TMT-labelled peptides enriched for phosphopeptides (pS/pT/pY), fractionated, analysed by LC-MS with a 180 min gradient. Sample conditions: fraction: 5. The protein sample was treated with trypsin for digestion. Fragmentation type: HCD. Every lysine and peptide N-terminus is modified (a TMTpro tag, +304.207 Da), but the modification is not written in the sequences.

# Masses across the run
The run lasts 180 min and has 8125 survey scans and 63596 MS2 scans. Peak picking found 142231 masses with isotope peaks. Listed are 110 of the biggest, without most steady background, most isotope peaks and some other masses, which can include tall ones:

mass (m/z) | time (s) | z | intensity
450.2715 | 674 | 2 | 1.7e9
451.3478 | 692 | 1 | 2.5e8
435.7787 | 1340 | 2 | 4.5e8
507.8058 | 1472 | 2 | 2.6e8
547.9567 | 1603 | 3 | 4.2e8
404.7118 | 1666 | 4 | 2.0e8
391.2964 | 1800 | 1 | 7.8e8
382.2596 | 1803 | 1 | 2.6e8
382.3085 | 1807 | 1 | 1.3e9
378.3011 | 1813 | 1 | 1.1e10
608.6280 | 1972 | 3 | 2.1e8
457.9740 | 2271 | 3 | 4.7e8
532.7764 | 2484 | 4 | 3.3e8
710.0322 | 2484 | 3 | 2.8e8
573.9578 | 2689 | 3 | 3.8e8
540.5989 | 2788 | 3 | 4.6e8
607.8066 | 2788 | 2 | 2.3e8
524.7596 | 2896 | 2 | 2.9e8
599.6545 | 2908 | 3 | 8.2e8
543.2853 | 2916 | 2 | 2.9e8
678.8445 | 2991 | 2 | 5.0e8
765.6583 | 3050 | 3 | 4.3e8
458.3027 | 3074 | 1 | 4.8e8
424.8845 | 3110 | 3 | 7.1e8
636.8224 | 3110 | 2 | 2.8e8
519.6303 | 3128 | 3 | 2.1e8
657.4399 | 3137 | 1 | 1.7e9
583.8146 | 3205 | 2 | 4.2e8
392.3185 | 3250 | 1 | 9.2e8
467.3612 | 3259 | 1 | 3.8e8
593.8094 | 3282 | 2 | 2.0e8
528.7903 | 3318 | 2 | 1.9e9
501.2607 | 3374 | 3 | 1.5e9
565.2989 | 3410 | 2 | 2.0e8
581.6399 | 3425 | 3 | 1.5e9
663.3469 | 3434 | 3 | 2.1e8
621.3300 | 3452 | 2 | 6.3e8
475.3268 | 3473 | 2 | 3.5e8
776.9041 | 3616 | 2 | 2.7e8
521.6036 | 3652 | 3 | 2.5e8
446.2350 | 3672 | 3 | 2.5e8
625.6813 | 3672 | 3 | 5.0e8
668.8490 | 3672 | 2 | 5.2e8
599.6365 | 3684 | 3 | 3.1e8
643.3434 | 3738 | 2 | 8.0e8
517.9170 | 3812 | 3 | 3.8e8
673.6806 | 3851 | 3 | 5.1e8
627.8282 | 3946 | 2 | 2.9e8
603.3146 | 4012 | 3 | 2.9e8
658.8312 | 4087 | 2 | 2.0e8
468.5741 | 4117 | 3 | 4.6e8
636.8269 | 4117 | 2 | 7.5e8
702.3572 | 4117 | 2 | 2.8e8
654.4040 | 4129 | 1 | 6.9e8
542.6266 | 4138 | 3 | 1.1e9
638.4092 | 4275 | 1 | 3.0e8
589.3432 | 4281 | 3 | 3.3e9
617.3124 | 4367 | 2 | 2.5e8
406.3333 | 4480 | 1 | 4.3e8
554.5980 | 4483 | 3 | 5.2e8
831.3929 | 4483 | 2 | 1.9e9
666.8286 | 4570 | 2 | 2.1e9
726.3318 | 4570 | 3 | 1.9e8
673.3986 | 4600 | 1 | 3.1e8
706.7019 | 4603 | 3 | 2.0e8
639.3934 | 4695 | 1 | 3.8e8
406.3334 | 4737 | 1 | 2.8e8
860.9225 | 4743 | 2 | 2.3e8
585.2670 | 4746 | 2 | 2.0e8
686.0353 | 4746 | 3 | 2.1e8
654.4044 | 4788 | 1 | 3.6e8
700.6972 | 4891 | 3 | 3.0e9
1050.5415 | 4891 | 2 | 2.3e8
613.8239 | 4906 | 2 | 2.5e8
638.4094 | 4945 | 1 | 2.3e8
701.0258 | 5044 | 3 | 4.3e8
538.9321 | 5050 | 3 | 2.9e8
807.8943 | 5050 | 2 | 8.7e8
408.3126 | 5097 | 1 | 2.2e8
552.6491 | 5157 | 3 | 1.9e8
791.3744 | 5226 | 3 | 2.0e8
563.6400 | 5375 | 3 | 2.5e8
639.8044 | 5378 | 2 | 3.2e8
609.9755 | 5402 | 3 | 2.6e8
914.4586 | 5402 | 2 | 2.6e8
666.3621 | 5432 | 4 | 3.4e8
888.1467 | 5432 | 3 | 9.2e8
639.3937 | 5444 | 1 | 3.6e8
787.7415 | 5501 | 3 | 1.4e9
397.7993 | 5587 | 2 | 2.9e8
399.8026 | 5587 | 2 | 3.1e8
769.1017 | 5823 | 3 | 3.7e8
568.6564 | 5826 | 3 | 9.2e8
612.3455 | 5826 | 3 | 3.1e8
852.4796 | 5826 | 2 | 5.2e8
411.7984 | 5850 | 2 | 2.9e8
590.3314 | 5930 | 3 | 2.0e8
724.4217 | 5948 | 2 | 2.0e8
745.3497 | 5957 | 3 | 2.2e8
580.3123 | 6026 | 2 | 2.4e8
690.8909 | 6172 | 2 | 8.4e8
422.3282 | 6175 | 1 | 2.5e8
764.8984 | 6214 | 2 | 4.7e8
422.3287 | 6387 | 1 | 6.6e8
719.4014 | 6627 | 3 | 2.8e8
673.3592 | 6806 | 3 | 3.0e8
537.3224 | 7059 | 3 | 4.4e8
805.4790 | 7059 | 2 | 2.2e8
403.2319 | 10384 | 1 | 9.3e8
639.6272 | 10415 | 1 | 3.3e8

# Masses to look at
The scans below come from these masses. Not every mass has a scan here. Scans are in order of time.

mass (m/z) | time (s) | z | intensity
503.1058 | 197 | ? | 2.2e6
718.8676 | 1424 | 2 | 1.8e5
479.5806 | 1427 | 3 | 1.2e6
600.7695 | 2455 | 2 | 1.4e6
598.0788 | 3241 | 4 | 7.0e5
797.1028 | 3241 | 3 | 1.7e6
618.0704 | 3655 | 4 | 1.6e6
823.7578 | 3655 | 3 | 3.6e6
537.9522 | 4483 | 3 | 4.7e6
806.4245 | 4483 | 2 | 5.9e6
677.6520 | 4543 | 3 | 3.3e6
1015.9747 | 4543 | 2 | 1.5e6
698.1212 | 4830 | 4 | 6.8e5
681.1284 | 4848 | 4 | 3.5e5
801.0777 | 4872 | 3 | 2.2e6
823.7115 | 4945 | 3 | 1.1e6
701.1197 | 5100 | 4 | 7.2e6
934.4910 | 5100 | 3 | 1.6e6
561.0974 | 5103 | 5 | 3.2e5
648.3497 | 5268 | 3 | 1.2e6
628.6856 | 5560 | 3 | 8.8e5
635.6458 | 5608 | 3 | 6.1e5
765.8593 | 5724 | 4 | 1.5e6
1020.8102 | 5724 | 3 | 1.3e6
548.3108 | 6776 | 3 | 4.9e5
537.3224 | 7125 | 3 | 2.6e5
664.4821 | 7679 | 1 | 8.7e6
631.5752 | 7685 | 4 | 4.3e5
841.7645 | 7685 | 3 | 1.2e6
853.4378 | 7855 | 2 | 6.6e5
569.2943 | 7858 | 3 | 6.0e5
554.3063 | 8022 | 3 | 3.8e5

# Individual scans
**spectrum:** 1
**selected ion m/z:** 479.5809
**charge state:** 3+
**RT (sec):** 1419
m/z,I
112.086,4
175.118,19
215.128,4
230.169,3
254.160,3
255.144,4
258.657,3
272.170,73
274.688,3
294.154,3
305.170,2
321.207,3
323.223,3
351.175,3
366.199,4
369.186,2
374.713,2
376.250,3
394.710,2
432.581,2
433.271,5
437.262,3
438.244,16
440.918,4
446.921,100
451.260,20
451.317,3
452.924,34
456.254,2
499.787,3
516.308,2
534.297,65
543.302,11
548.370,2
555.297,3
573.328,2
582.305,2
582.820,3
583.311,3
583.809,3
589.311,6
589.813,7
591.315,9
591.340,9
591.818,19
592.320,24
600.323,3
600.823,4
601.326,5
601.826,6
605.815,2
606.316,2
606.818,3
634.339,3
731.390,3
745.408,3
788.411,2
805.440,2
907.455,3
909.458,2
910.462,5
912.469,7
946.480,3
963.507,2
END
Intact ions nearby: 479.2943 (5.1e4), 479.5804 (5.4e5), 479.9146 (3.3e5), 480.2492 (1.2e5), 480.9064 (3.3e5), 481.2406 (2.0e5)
Call: AGTGPGRPS[+79.9663]PR - 99%
Labelled peaks: y1 (175.12); y2 (272.17); b1 (376.25); b2 (433.27); b4 (591.34); b6 (745.41); b7++ (451.26); b8++ (499.79); y2-H2O (254.16); y2-NH3 (255.14); y4-H3PO4 (438.24); y7-H3PO4++ (374.71); y8-H3PO4 (805.44); y10-H3PO4 (963.51); b3-H2O (516.31); b4-H2O (573.33); b9-H3PO4++ (534.30); b10-H3PO4++ (582.82); prec-H3PO4+++ (446.92); immonium R-NH3 (112.09)

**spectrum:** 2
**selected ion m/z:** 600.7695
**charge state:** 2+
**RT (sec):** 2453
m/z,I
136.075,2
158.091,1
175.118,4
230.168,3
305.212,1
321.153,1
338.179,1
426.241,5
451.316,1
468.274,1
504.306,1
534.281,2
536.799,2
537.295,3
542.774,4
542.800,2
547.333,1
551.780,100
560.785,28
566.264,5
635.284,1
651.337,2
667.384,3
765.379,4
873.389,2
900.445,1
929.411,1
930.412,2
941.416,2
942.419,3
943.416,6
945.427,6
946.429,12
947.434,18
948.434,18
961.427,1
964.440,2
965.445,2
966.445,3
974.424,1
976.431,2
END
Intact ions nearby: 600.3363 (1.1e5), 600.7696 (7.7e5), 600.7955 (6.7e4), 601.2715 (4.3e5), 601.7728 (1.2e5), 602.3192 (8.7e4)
Call: YS[+79.9663]GGNYR - 90%
Labelled peaks: y1 (175.12); y2 (338.18); y5 (566.26); b1 (468.27); y1-NH3 (158.09); y2-NH3 (321.15); y6-H3PO4 (635.28); b2-H3PO4 (537.30); b4-H3PO4 (651.34); b5-H3PO4 (765.38); prec-H3PO4++ (551.78); immonium Y (136.08); tag ion (305.21)

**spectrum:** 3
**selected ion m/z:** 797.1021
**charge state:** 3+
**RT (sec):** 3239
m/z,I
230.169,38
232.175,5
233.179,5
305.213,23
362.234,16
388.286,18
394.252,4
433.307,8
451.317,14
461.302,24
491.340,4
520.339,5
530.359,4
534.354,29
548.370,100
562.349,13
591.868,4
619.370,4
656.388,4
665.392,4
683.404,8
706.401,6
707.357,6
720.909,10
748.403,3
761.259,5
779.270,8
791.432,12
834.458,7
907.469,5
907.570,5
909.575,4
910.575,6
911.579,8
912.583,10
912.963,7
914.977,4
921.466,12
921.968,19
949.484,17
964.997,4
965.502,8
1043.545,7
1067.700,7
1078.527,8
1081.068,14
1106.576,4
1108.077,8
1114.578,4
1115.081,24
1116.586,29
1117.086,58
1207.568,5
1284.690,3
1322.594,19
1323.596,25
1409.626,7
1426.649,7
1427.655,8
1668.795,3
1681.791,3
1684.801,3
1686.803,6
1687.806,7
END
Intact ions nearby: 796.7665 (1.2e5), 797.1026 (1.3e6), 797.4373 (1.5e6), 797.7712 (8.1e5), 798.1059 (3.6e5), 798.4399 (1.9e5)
Call: GVTGSQDEEDSKPK - 99%
Labelled peaks: y1 (451.32); y2 (548.37); y4 (1067.70); y4++ (534.35); y5++ (591.87); y6++ (656.39); y7++ (720.91); y12++ (965.00); b1 (362.23); b2 (461.30); b3 (562.35); b4 (619.37); b5 (706.40); b6 (834.46); b7 (949.48); b8 (1078.53); b9 (1207.57); b10 (1322.59); b11 (1409.63); b12++ (921.47); y2-H2O (530.36); a2 (433.31); prec-NH3+++ (791.43); int(SK) (520.34); tag ion (305.21); b12++ M+1 (921.97); y12++ M+1 (965.50); b10 M+1 (1323.60)

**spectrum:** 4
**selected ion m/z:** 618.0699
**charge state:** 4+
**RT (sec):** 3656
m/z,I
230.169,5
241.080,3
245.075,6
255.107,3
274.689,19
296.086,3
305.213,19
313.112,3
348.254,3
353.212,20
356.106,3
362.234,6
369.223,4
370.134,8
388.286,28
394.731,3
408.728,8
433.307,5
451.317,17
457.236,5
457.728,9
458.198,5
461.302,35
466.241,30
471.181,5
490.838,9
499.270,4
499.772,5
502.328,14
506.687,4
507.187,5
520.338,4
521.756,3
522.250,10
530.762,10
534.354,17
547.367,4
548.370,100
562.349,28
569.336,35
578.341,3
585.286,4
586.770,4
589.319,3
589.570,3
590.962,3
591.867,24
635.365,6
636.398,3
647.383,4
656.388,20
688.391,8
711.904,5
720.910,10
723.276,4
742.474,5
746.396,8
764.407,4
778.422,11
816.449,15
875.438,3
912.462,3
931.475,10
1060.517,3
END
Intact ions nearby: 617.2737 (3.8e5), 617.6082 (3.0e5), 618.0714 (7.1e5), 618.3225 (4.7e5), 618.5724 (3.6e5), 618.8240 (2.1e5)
Compared with scan 3, this peptide measures about 79.97 Da heavier. Shared peaks include scan 3's b2, b3, y1, y2, y4++, y5++, y6++ and y7++.
Call: GVTGS[+79.9663]QDEEDSKPK - 98%
Labelled peaks: y1 (451.32); y2 (548.37); y2++ (274.69); y3++ (490.84); y4++ (534.35); y5++ (591.87); y6++ (656.39); y7++ (720.91); y8++ (778.42); b1 (362.23); b2 (461.30); b3 (562.35); y6-H2O++ (647.38); y7-H2O++ (711.90); b5-H3PO4 (688.39); b6-H3PO4 (816.45); b7-H3PO4 (931.48); b8-H3PO4 (1060.52); b12-H3PO4++ (912.46); a2 (433.31); int(DE) (245.08); int(SK-H2O) (502.33); int(SK) (520.34); int(DSK) (635.37); int(EDSK) (764.41); tag ion (305.21)

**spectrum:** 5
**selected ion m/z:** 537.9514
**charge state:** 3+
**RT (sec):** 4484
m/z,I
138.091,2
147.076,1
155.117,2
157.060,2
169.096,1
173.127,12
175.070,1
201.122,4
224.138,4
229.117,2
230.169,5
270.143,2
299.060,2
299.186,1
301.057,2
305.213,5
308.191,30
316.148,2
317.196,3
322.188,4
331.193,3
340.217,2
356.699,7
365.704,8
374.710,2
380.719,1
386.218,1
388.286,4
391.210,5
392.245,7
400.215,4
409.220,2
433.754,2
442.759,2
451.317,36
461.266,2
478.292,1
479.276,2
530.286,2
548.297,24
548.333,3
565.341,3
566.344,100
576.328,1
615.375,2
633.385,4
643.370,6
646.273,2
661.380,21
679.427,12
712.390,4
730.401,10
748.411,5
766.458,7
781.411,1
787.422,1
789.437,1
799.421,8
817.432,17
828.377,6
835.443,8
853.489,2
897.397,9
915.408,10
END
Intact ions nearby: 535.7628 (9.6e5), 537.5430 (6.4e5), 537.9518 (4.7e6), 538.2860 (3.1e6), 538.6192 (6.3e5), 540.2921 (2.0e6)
Call: SSS[+79.9663]ISSIDK - 95%
Labelled peaks: y1 (451.32); y2 (566.34); y3 (679.43); y3++ (340.22); y4 (766.46); y5 (853.49); b1 (392.25); b2 (479.28); b3 (646.27); y2-H2O (548.33); b2-H2O (461.27); b3-H3PO4 (548.30); b4-H3PO4 (661.38); b5-H3PO4 (748.41); b5-H2O (828.38); b6-H3PO4 (835.44); b6-H2O (915.41); int(SS-CO) (147.08); int(SS-H2O) (157.06); int(IS-CO) (173.13); int(SS) (175.07); int(IS) (201.12); int(ID) (229.12); int(SID) (316.15); tag ion (305.21)

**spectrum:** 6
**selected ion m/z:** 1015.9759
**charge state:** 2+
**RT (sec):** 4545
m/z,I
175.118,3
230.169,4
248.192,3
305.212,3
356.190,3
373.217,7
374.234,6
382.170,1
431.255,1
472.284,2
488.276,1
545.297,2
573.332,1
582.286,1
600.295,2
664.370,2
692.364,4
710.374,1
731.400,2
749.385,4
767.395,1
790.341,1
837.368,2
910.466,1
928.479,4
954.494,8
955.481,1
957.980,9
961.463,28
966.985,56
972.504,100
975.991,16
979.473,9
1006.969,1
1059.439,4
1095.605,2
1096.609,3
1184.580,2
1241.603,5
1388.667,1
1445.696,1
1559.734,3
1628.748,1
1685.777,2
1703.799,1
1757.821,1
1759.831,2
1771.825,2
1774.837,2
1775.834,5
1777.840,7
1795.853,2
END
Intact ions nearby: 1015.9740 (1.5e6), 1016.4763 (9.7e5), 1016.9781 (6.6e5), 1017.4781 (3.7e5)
Call: S[+79.9663]GGGFGPDPGSGTTVPTR - 99%
Labelled peaks: y1 (175.12); y3 (373.22); y4 (472.28); y5 (573.33); y7 (731.40); y10 (972.50); y12 (1184.58); y13 (1241.60); y14 (1388.67); y15 (1445.70); y17 (1559.73); b5 (790.34); b8 (1059.44); y3-NH3 (356.19); y10-H2O (954.49); y10-NH3 (955.48); b2-H3PO4 (431.26); b3-H3PO4 (488.28); b4-H3PO4 (545.30); b5-H3PO4 (692.36); b6-H3PO4 (749.39); b8-H3PO4 (961.46); prec-H3PO4++ (966.99); prec-H2O++ (1006.97); tag ion (305.21)

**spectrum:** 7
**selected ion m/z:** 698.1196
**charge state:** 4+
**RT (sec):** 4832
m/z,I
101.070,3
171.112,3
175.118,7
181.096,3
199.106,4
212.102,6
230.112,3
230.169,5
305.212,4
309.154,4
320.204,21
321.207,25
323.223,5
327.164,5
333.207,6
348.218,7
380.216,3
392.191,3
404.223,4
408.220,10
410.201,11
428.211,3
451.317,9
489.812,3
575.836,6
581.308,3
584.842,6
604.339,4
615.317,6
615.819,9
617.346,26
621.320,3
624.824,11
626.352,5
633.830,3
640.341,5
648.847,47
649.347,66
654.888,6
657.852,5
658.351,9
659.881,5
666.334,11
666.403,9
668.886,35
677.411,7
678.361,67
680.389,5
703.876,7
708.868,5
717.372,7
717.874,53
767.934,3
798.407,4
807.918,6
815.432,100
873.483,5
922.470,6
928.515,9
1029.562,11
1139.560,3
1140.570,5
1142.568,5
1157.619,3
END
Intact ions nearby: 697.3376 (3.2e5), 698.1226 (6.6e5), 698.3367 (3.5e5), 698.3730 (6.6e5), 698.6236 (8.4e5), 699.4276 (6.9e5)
Call: KSTSSS[+79.9663]PAPTQTLPNSITQR - 45% / KSTS[+79.9663]SSPAPTQTLPNSITQR - 15% / KSTSS[+79.9663]SPAPTQTLPNSITQR - 15% / KS[+79.9663]TSSSPAPTQTLPNSITQR - 10%
Labelled peaks (first sequence): y1 (175.12); y3 (404.22); y5 (604.34); y7 (815.43); y7++ (408.22); y8 (928.52); y9 (1029.56); y10 (1157.62); y12++ (678.36); b6++ (633.83); b8++ (717.87); y7-NH3 (798.41); y11-NH3++ (621.32); b6-H3PO4++ (584.84); b6-H2O++ (624.82); b8-H3PO4++ (668.89); b8-H2O++ (708.87); b10-H3PO4++ (767.93); b10-H2O++ (807.92); b12-H2O++ (922.47); int(PT-CO) (171.11); int(PT-H2O) (181.10); int(PT) (199.11); int(PN) (212.10); int(TQ) (230.11); int(PTQ-H2O) (309.15); int(PTQ) (327.16); int(PTQT) (428.21); immonium Q (101.07); tag ion (305.21)

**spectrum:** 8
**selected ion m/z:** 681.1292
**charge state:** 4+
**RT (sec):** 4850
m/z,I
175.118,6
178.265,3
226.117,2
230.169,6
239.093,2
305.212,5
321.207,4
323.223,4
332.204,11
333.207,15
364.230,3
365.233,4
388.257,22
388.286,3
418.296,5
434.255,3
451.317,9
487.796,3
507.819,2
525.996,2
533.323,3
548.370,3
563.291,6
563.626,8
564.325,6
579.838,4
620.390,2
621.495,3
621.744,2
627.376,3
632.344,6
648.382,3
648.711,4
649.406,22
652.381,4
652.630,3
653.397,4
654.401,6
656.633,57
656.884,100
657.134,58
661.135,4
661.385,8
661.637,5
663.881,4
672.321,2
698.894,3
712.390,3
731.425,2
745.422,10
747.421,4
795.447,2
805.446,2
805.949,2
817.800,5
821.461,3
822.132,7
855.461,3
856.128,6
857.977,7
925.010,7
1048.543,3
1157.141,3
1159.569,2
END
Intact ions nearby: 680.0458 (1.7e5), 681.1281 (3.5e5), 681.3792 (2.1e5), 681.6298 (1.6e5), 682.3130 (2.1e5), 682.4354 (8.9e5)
Call: EVIEASDKEGLS[+79.9663]PAKR - 45%
Labelled peaks: y1 (175.12); y4++ (388.26); b1 (434.26); b2 (533.32); b7 (1048.54); b9++ (805.45); y7-H3PO4++ (507.82); b12-H3PO4++ (925.01); prec-H3PO4++++ (656.63); tag ion (305.21); prec-H3PO4++++ M+1 (656.88); prec-H3PO4++++ M+2 (657.13); b9++ M+1 (805.95)

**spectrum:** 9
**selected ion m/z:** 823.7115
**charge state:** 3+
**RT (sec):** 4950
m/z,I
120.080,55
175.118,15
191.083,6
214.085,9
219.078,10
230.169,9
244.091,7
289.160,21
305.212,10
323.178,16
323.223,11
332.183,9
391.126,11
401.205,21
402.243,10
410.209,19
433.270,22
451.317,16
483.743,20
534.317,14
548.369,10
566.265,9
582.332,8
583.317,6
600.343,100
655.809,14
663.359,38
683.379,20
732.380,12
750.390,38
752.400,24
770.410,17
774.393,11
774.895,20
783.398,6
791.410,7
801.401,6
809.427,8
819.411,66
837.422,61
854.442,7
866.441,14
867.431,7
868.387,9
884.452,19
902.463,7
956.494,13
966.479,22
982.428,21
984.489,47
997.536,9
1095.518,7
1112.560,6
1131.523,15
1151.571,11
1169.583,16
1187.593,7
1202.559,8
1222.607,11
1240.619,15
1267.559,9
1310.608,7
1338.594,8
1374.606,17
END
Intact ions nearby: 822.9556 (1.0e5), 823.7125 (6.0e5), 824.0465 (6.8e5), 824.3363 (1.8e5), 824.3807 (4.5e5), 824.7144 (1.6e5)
Call: QTESSFM[+15.9949]AGDINST[+79.9663]PTLNR - 95%
Labelled peaks: y1 (175.12); y2 (289.16); y3 (402.24); y5 (600.34); y7 (868.39); y8 (982.43); y9 (1095.52); y11 (1267.56); y12 (1338.59); b1 (433.27); b2 (534.32); b3 (663.36); b4 (750.39); b5 (837.42); b6 (984.49); b7 (1131.52); b8 (1202.56); b10 (1374.61); y5-H2O (582.33); y5-NH3 (583.32); y6-H3PO4 (683.38); y7-H3PO4 (770.41); y8-H3PO4 (884.45); y9-H3PO4 (997.54); y10-H3PO4 (1112.56); y11-H3PO4 (1169.58); y12-H3PO4 (1240.62); b4-H2O (732.38); b5-H2O (819.41); b6-H2O (966.48); b10-CH4SO (1310.61); a5 (809.43); a6 (956.49); int(M[+15.9949]A-CO) (191.08); int(M[+15.9949]A) (219.08); int(AGD) (244.09); int(M[+15.9949]AGD) (391.13); immonium F (120.08); tag ion (305.21)

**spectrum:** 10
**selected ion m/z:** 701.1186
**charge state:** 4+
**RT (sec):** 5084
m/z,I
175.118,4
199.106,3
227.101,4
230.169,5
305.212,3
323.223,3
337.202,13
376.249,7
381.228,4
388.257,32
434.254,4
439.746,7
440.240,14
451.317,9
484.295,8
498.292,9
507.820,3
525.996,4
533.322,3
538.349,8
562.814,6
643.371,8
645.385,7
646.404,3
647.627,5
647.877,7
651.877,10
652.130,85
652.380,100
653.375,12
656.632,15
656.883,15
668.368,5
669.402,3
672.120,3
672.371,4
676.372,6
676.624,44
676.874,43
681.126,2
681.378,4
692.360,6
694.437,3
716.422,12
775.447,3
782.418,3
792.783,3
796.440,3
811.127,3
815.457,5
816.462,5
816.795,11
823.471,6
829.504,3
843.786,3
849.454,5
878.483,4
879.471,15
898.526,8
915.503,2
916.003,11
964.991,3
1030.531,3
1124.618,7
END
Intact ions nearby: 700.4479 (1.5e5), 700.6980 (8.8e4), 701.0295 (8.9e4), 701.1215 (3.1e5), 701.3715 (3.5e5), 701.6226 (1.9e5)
Call: EVIEAS[+79.9663]DKEGLS[+79.9663]PAKR - 85%
Labelled peaks: y1 (175.12); y4++ (388.26); b1 (434.25); b2 (533.32); b3 (646.40); b4 (775.45); y7-H3PO4++ (507.82); b6-H3PO4 (915.50); b7-H3PO4 (1030.53); b9-H3PO4++ (796.44); b12-H3PO4++ (964.99); prec-H3PO4++++ (676.62); tag ion (305.21); prec-H3PO4++++ M+1 (676.87)

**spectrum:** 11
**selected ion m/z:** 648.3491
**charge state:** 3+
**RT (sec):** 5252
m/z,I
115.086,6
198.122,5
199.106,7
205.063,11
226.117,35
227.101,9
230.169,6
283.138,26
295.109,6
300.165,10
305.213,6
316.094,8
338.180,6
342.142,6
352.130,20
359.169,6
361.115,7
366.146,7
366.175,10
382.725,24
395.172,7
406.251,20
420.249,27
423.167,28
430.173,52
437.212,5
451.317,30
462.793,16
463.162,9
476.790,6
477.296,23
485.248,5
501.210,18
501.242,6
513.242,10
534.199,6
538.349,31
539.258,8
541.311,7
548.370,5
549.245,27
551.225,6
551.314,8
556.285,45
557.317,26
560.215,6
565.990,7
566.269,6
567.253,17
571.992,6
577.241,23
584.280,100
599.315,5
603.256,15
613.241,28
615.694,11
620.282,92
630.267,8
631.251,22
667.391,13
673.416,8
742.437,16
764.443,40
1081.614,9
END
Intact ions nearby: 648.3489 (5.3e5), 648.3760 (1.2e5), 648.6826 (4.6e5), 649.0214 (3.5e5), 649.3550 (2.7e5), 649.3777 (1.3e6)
Call: ATPVS[+79.9663]PIEPESK - 99%
Labelled peaks: y1 (451.32); y2 (538.35); y3 (667.39); y4 (764.44); y4++ (382.73); b2 (477.30); b4 (673.42); b5-H3PO4 (742.44); b8-H3PO4 (1081.61); prec-H3PO4+++ (615.69); tag ion (305.21)

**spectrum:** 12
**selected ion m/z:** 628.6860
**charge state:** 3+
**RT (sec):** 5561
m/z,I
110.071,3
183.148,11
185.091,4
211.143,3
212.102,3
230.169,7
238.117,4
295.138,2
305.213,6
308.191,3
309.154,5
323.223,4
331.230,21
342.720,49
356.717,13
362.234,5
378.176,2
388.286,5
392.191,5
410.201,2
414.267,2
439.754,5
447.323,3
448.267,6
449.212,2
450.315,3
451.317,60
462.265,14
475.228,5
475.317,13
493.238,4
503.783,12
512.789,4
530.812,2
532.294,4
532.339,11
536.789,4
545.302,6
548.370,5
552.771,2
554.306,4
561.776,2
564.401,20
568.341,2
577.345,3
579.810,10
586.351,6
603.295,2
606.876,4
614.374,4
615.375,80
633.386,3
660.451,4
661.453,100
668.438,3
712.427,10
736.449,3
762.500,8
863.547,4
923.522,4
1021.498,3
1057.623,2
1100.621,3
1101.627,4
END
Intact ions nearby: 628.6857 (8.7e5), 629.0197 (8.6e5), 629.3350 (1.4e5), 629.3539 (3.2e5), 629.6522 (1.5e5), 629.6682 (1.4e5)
Call: GIGT[+79.9663]PPNTTPIK - 98%
Labelled peaks: y1 (451.32); y2 (564.40); y3 (661.45); y3++ (331.23); y4 (762.50); y5 (863.55); y8++ (586.35); b1 (362.23); b2 (475.32); b3 (532.34); b7 (1021.50); y7-NH3 (1057.62); y8-H2O++ (577.35); b4-H3PO4 (615.38); b5-H3PO4 (712.43); b7-H3PO4 (923.52); a2 (447.32); int(PI-CO) (183.15); int(PI) (211.14); int(PN) (212.10); int(PPN) (309.15); int(PPNT) (410.20); tag ion (305.21)

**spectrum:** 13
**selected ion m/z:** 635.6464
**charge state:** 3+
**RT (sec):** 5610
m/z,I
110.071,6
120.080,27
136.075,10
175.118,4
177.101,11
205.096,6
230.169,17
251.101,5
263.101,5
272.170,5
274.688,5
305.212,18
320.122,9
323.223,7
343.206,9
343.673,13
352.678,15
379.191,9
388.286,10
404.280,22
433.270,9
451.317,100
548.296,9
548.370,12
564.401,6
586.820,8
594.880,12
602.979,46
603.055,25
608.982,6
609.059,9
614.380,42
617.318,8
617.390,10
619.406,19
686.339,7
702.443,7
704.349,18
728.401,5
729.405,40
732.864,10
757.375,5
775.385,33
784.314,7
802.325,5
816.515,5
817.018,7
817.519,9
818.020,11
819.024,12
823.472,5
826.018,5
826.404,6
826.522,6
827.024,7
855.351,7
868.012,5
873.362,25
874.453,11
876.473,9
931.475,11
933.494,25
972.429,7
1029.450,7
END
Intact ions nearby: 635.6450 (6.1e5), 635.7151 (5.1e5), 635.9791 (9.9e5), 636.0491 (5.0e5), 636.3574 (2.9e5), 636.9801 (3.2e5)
Call: QDS[+79.9663]SAVGFDYK - 95%
Labelled peaks: y1 (451.32); y2 (614.38); y3 (729.41); y4 (876.47); y5 (933.49); b1 (433.27); b2 (548.30); b4 (802.33); b5 (873.36); b6 (972.43); b7 (1029.45); b3-H3PO4 (617.32); b4-H3PO4 (704.35); b4-H2O (784.31); b5-H3PO4 (775.39); b5-H2O (855.35); b6-H3PO4 (874.45); b7-H3PO4 (931.48); int(GF-CO) (177.10); int(GF) (205.10); int(FD) (263.10); int(GFD) (320.12); immonium F (120.08); immonium Y (136.08); tag ion (305.21)

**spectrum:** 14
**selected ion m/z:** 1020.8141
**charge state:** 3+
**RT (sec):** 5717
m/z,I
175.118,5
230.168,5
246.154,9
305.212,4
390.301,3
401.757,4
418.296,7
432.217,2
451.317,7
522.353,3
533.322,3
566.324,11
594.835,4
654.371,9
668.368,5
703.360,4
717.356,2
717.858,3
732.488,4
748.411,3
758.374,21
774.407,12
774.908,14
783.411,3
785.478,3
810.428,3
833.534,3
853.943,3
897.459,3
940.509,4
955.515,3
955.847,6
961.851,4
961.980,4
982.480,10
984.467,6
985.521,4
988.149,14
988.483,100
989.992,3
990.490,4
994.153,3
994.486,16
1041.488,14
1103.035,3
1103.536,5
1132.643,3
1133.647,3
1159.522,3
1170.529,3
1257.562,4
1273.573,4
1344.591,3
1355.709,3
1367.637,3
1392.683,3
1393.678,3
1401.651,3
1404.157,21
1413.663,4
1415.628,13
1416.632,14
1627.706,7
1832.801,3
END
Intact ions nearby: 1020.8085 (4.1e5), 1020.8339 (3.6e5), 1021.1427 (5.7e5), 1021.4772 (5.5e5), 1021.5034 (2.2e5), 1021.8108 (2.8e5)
Call: IVERPYS[+79.9663]GFPDASSEGPEPTQGEAR - 99%
Labelled peaks: y1 (175.12); y2 (246.15); y4 (432.22); y7 (758.37); y9 (984.47); y10 (1041.49); y11 (1170.53); y12 (1257.56); y13 (1344.59); y14 (1415.63); y16 (1627.71); b1 (418.30); b4++ (401.76); b9++ (717.36); b4-NH3 (785.48); b7-H3PO4++ (566.32); b8-H3PO4++ (594.84); b9-H3PO4++ (668.37); b11-H3PO4++ (774.41); b16-H3PO4++ (989.99); b18-H3PO4++ (1103.04); a1 (390.30); prec-H3PO4+++ (988.15); tag ion (305.21); b9++ M+1 (717.86); b11-H3PO4++ M+1 (774.91); b16-H3PO4++ M+1 (990.49); b18-H3PO4++ M+1 (1103.54); y14 M+1 (1416.63)

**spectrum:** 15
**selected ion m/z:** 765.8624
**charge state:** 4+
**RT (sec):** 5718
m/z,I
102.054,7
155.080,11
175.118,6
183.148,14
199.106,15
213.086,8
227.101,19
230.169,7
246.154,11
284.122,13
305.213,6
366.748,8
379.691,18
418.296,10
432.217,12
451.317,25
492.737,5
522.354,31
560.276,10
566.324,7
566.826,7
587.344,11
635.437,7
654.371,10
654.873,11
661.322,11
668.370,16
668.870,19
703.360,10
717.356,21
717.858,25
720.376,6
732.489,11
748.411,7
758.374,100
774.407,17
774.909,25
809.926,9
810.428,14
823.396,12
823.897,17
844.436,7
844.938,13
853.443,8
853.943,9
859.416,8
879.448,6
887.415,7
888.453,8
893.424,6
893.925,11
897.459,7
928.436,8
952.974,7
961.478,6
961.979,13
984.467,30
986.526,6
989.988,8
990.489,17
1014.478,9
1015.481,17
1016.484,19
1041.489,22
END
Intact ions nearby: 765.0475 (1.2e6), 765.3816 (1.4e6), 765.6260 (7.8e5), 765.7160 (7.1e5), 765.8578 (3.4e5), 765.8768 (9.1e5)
Same neutral mass as scan 14, in a different charge state and at about the same time. Recurring here: that scan's b1, b9++, y1, y2, y4, y7, y9 and y10.
Call: IVERPYS[+79.9663]GFPDASSEGPEPTQGEAR - 99%
Labelled peaks: y1 (175.12); y2 (246.15); y4 (432.22); y5 (560.28); y6 (661.32); y7 (758.37); y7++ (379.69); y8 (887.42); y9 (984.47); y9++ (492.74); y10 (1041.49); b1 (418.30); b9++ (717.36); b11++ (823.40); b7-H3PO4++ (566.32); b9-H3PO4++ (668.37); b11-H3PO4++ (774.41); b12-H3PO4++ (809.93); b13-H3PO4++ (853.44); b13-H2O++ (893.42); b13-NH3++ (893.93); b15-H3PO4++ (961.48); b16-H3PO4++ (989.99); int(GP) (155.08); int(PT) (199.11); int(PD) (213.09); int(PE) (227.10); int(PDA) (284.12); immonium E (102.05); tag ion (305.21); b7-H3PO4++ M+1 (566.83); b9-H3PO4++ M+1 (668.87); b9++ M+1 (717.86); b11-H3PO4++ M+1 (774.91); b12-H3PO4++ M+1 (810.43); b11++ M+1 (823.90); b13-H3PO4++ M+1 (853.94); b15-H3PO4++ M+1 (961.98); b16-H3PO4++ M+1 (990.49)

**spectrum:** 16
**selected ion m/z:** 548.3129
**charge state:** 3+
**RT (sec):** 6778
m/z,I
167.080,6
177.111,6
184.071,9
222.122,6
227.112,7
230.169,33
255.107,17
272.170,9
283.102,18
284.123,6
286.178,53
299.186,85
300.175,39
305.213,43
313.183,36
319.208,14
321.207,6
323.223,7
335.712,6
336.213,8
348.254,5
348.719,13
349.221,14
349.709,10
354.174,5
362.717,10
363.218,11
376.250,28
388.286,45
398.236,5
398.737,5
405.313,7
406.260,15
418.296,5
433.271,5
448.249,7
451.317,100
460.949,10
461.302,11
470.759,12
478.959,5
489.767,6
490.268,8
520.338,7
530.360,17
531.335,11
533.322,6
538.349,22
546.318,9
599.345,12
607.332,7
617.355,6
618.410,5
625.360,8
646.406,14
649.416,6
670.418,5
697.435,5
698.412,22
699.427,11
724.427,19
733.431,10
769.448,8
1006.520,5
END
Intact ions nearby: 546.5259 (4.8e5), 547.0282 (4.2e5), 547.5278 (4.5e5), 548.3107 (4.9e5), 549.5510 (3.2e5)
Call: SLLDDWASK - 20% / TPPVLPAPLT[+79.9663]PR - 10%
Labelled peaks (first sequence): y1 (451.32); y2 (538.35); y4++ (398.24); b3 (618.41); b4 (733.43); y2-H2O (520.34); tag ion (305.21)

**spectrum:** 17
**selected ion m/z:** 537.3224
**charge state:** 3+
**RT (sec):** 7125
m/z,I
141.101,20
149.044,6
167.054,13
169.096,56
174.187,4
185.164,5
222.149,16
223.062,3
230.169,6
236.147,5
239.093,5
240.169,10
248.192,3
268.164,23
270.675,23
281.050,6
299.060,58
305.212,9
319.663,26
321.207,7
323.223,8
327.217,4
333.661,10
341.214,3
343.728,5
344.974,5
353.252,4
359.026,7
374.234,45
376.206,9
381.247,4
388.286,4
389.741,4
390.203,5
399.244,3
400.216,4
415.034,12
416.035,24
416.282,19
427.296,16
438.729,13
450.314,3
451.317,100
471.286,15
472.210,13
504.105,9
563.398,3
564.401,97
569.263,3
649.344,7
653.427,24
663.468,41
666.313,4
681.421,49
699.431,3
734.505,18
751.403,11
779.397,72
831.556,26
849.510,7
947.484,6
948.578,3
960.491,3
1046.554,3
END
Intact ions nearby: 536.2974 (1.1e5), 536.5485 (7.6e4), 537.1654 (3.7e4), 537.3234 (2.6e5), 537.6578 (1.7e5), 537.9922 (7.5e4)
Call: S[+79.9663]PPLPAVIK - 99%
Labelled peaks: y1 (451.32); y2 (564.40); y3 (663.47); y4 (734.51); y5 (831.56); y5++ (416.28); b1 (472.21); b2 (569.26); b3 (666.31); b4 (779.40); b6 (947.48); b7 (1046.55); b2-H3PO4 (471.29); b4-H3PO4 (681.42); b6-H3PO4 (849.51); b7-H3PO4 (948.58); a4 (751.40); int(PA-CO) (141.10); int(PA) (169.10); int(PAV) (268.16); int(LPAV) (381.25); tag ion (305.21)

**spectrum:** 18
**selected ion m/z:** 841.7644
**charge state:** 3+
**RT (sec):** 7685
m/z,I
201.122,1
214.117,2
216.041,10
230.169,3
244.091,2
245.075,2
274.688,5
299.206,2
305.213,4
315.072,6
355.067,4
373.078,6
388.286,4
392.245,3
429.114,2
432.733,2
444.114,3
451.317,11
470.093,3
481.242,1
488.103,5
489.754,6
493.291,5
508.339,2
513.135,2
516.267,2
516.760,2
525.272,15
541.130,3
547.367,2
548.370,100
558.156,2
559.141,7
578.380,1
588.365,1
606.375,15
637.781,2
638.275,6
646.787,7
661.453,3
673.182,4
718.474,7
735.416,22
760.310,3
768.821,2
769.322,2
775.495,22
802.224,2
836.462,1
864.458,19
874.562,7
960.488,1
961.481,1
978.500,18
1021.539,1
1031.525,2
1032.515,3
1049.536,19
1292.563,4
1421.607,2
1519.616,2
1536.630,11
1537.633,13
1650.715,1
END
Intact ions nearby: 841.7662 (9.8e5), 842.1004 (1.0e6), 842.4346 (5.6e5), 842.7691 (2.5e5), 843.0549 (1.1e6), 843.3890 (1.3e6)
Call: STLEENAY[+79.9663]EDIVGGLPK - 99%
Labelled peaks: y1 (451.32); y2 (548.37); y2++ (274.69); y3 (661.45); y4 (718.47); y5 (775.50); y6 (874.56); b1 (392.25); b2 (493.29); b3 (606.38); b4 (735.42); b5 (864.46); b6 (978.50); b7 (1049.54); b8 (1292.56); b9 (1421.61); b10 (1536.63); b3-H2O (588.37); b6-H2O (960.49); b6-NH3 (961.48); b7-H2O (1031.53); b7-NH3 (1032.52); b10-NH3 (1519.62); a3 (578.38); a5 (836.46); a7 (1021.54); int(VGG) (214.12); int(EN) (244.09); int(ED) (245.08); int(AY[+79.9663]) (315.07); int(Y[+79.9663]E-H2O) (355.07); int(Y[+79.9663]E) (373.08); int(NAY[+79.9663]) (429.11); int(AY[+79.9663]E) (444.11); int(Y[+79.9663]ED-H2O) (470.09); int(Y[+79.9663]ED) (488.10); int(ENAY[+79.9663]) (558.16); int(AY[+79.9663]ED) (559.14); immonium Y(ph) (216.04); tag ion (305.21); b10 M+1 (1537.63)

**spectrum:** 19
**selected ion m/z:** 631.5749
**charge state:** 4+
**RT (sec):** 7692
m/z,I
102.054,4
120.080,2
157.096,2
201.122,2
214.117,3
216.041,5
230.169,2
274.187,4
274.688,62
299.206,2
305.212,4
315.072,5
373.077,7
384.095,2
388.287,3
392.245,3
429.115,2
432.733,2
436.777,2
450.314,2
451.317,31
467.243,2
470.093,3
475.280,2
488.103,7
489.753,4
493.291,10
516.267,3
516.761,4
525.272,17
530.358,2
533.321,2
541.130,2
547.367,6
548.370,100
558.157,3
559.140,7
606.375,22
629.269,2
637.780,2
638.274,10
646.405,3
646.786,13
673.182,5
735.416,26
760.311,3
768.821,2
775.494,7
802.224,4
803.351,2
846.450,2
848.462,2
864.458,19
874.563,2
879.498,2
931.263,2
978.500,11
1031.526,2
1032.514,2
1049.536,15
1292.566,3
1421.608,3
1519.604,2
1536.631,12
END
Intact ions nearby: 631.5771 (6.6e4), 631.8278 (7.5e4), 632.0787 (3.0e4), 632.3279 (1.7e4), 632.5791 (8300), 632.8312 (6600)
The same neutral mass as scan 18, at another charge and at about the same time. Recurring here: scan 18's b8, b9, b10, y1, y2, y2++, y5 and y6.
Call: STLEENAY[+79.9663]EDIVGGLPK - 99%
Labelled peaks: y1 (451.32); y2 (548.37); y2++ (274.69); y5 (775.49); y6 (874.56); b1 (392.25); b2 (493.29); b3 (606.38); b4 (735.42); b5 (864.46); b6 (978.50); b7 (1049.54); b8 (1292.57); b9 (1421.61); b10 (1536.63); y2-H2O (530.36); b2-H2O (475.28); b5-H2O (846.45); b7-H2O (1031.53); b7-NH3 (1032.51); b10-NH3 (1519.60); int(VG) (157.10); int(VGG) (214.12); int(AY[+79.9663]) (315.07); int(Y[+79.9663]E) (373.08); int(NAY[+79.9663]) (429.12); int(Y[+79.9663]ED-H2O) (470.09); int(Y[+79.9663]ED) (488.10); int(ENAY[+79.9663]) (558.16); int(AY[+79.9663]ED) (559.14); immonium E (102.05); immonium Y(ph) (216.04); tag ion (305.21)

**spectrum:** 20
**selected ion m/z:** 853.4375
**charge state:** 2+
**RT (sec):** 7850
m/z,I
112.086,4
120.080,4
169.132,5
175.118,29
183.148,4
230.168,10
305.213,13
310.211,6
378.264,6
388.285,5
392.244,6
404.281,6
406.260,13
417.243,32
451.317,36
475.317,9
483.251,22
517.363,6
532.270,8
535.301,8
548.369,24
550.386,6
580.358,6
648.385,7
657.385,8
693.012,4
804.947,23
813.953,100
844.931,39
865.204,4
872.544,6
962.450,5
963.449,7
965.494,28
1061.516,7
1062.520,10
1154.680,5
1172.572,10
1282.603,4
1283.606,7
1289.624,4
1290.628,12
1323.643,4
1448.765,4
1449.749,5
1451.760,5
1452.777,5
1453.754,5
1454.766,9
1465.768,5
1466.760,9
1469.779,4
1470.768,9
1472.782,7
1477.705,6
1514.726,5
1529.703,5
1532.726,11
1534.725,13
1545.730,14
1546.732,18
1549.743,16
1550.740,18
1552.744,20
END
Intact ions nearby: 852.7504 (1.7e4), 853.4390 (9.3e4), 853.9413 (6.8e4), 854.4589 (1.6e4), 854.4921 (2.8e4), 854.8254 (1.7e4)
Call: TELY[+79.9663]AVIDIER - 99%
Labelled peaks: y1 (175.12); y3 (417.24); y4 (532.27); b1 (406.26); b2 (535.30); b3 (648.39); b5 (962.45); b6 (1061.52); b8 (1289.62); y10-H2O (1282.60); a1 (378.26); immonium R-NH3 (112.09); tag ion (305.21)

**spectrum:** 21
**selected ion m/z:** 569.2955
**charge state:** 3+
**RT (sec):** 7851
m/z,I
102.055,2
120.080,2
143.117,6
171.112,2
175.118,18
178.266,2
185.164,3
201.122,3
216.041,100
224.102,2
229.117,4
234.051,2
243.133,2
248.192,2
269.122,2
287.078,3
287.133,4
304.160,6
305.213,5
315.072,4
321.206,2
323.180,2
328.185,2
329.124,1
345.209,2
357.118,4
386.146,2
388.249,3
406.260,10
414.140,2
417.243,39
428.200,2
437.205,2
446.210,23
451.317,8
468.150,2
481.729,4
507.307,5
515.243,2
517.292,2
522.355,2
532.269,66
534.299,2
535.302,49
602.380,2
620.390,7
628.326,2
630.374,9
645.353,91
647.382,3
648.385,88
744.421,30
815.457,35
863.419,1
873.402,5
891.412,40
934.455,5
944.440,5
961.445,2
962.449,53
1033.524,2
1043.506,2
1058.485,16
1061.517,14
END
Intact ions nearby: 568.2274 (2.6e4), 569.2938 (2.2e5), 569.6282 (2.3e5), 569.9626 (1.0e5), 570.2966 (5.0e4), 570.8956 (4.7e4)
Same neutral mass as scan 20, in a different charge state and at about the same time. Recurring here: scan 20's b1, b2, b3, b5, b6, y1, y3 and y4.
Call: TELY[+79.9663]AVIDIER - 99%
Labelled peaks: y1 (175.12); y2 (304.16); y3 (417.24); y4 (532.27); y5 (645.35); y5++ (323.18); y6 (744.42); y7 (815.46); y8 (1058.49); b1 (406.26); b2 (535.30); b3 (648.39); b4 (891.41); b5 (962.45); b6 (1061.52); y2-NH3 (287.13); y4-NH3 (515.24); y5-NH3 (628.33); b2-H2O (517.29); b3-H2O (630.37); b4-H2O (873.40); b5-H2O (944.44); b6-H2O (1043.51); a2 (507.31); a3 (620.39); a4 (863.42); a5 (934.46); a6 (1033.52); int(AV-CO) (143.12); int(AV) (171.11); int(ID-CO) (201.12); int(ID) (229.12); int(EL) (243.13); int(Y[+79.9663]A-CO) (287.08); int(Y[+79.9663]A) (315.07); int(VID) (328.19); int(LY[+79.9663]-CO) (329.12); int(LY[+79.9663]) (357.12); int(Y[+79.9663]AV) (414.14); immonium E (102.06); immonium Y(ph) (216.04); tag ion (305.21)

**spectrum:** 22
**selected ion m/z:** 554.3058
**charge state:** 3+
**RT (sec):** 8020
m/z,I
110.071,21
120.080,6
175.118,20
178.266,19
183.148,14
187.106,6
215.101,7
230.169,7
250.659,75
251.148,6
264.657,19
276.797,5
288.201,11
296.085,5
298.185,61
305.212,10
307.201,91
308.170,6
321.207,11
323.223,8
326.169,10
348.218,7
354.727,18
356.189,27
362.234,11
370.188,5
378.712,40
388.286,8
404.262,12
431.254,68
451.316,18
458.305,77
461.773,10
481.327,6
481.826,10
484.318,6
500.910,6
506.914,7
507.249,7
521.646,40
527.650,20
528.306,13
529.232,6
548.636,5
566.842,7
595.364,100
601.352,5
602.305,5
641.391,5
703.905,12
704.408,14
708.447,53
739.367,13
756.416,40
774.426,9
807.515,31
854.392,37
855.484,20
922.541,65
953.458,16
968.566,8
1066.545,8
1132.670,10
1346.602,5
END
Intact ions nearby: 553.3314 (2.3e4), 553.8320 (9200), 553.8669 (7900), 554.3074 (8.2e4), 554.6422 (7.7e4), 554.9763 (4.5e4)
Call: GS[+79.9663]PIDVLHGLIR - 99%
Labelled peaks: y1 (175.12); y2 (288.20); y4 (458.31); y5 (595.36); y5++ (298.19); y6 (708.45); y6++ (354.73); y7 (807.52); y7++ (404.26); y8 (922.54); y8++ (461.77); y10 (1132.67); y10++ (566.84); b1 (362.23); b2 (529.23); b4 (739.37); b5 (854.39); b6 (953.46); b7 (1066.55); b8++ (602.31); y11-H3PO4++ (601.35); b2-H3PO4 (431.25); b3-H3PO4 (528.31); b4-H3PO4 (641.39); b5-H3PO4 (756.42); b6-H3PO4 (855.48); b7-H3PO4 (968.57); prec-H3PO4+++ (521.65); int(DV-CO) (187.11); int(DV) (215.10); int(LH) (251.15); int(LHG) (308.17); int(PID) (326.17); immonium H (110.07); tag ion (305.21)

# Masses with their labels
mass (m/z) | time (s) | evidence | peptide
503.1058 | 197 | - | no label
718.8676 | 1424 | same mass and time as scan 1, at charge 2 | AGTGPGRPS[+79.9663]PR
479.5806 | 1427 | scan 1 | AGTGPGRPS[+79.9663]PR
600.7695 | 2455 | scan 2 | YS[+79.9663]GGNYR
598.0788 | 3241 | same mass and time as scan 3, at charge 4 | GVTGSQDEEDSKPK
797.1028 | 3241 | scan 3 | GVTGSQDEEDSKPK
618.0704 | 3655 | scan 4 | GVTGS[+79.9663]QDEEDSKPK
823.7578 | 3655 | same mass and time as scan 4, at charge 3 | GVTGS[+79.9663]QDEEDSKPK
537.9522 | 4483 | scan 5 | SSS[+79.9663]ISSIDK
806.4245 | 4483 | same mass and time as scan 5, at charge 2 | SSS[+79.9663]ISSIDK
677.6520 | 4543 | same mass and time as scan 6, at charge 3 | S[+79.9663]GGGFGPDPGSGTTVPTR
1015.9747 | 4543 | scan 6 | S[+79.9663]GGGFGPDPGSGTTVPTR
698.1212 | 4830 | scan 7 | KSTSSS[+79.9663]PAPTQTLPNSITQR (site uncertain)
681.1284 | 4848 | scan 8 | EVIEASDKEGLS[+79.9663]PAKR (only a guess)
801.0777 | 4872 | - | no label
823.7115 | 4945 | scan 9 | QTESSFM[+15.9949]AGDINST[+79.9663]PTLNR
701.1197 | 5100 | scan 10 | EVIEAS[+79.9663]DKEGLS[+79.9663]PAKR
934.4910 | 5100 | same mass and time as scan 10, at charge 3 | EVIEAS[+79.9663]DKEGLS[+79.9663]PAKR
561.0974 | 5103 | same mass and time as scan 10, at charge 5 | EVIEAS[+79.9663]DKEGLS[+79.9663]PAKR
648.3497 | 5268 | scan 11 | ATPVS[+79.9663]PIEPESK
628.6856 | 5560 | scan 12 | GIGT[+79.9663]PPNTTPIK
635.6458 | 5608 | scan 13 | QDS[+79.9663]SAVGFDYK
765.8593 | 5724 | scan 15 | IVERPYS[+79.9663]GFPDASSEGPEPTQGEAR
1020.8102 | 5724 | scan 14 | IVERPYS[+79.9663]GFPDASSEGPEPTQGEAR
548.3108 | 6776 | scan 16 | SLLDDWASK (only a guess)
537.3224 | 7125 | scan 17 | S[+79.9663]PPLPAVIK
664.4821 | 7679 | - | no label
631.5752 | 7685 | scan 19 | STLEENAY[+79.9663]EDIVGGLPK
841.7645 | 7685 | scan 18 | STLEENAY[+79.9663]EDIVGGLPK
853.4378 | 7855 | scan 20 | TELY[+79.9663]AVIDIER
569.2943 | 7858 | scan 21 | TELY[+79.9663]AVIDIER
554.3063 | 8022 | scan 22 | GS[+79.9663]PIDVLHGLIR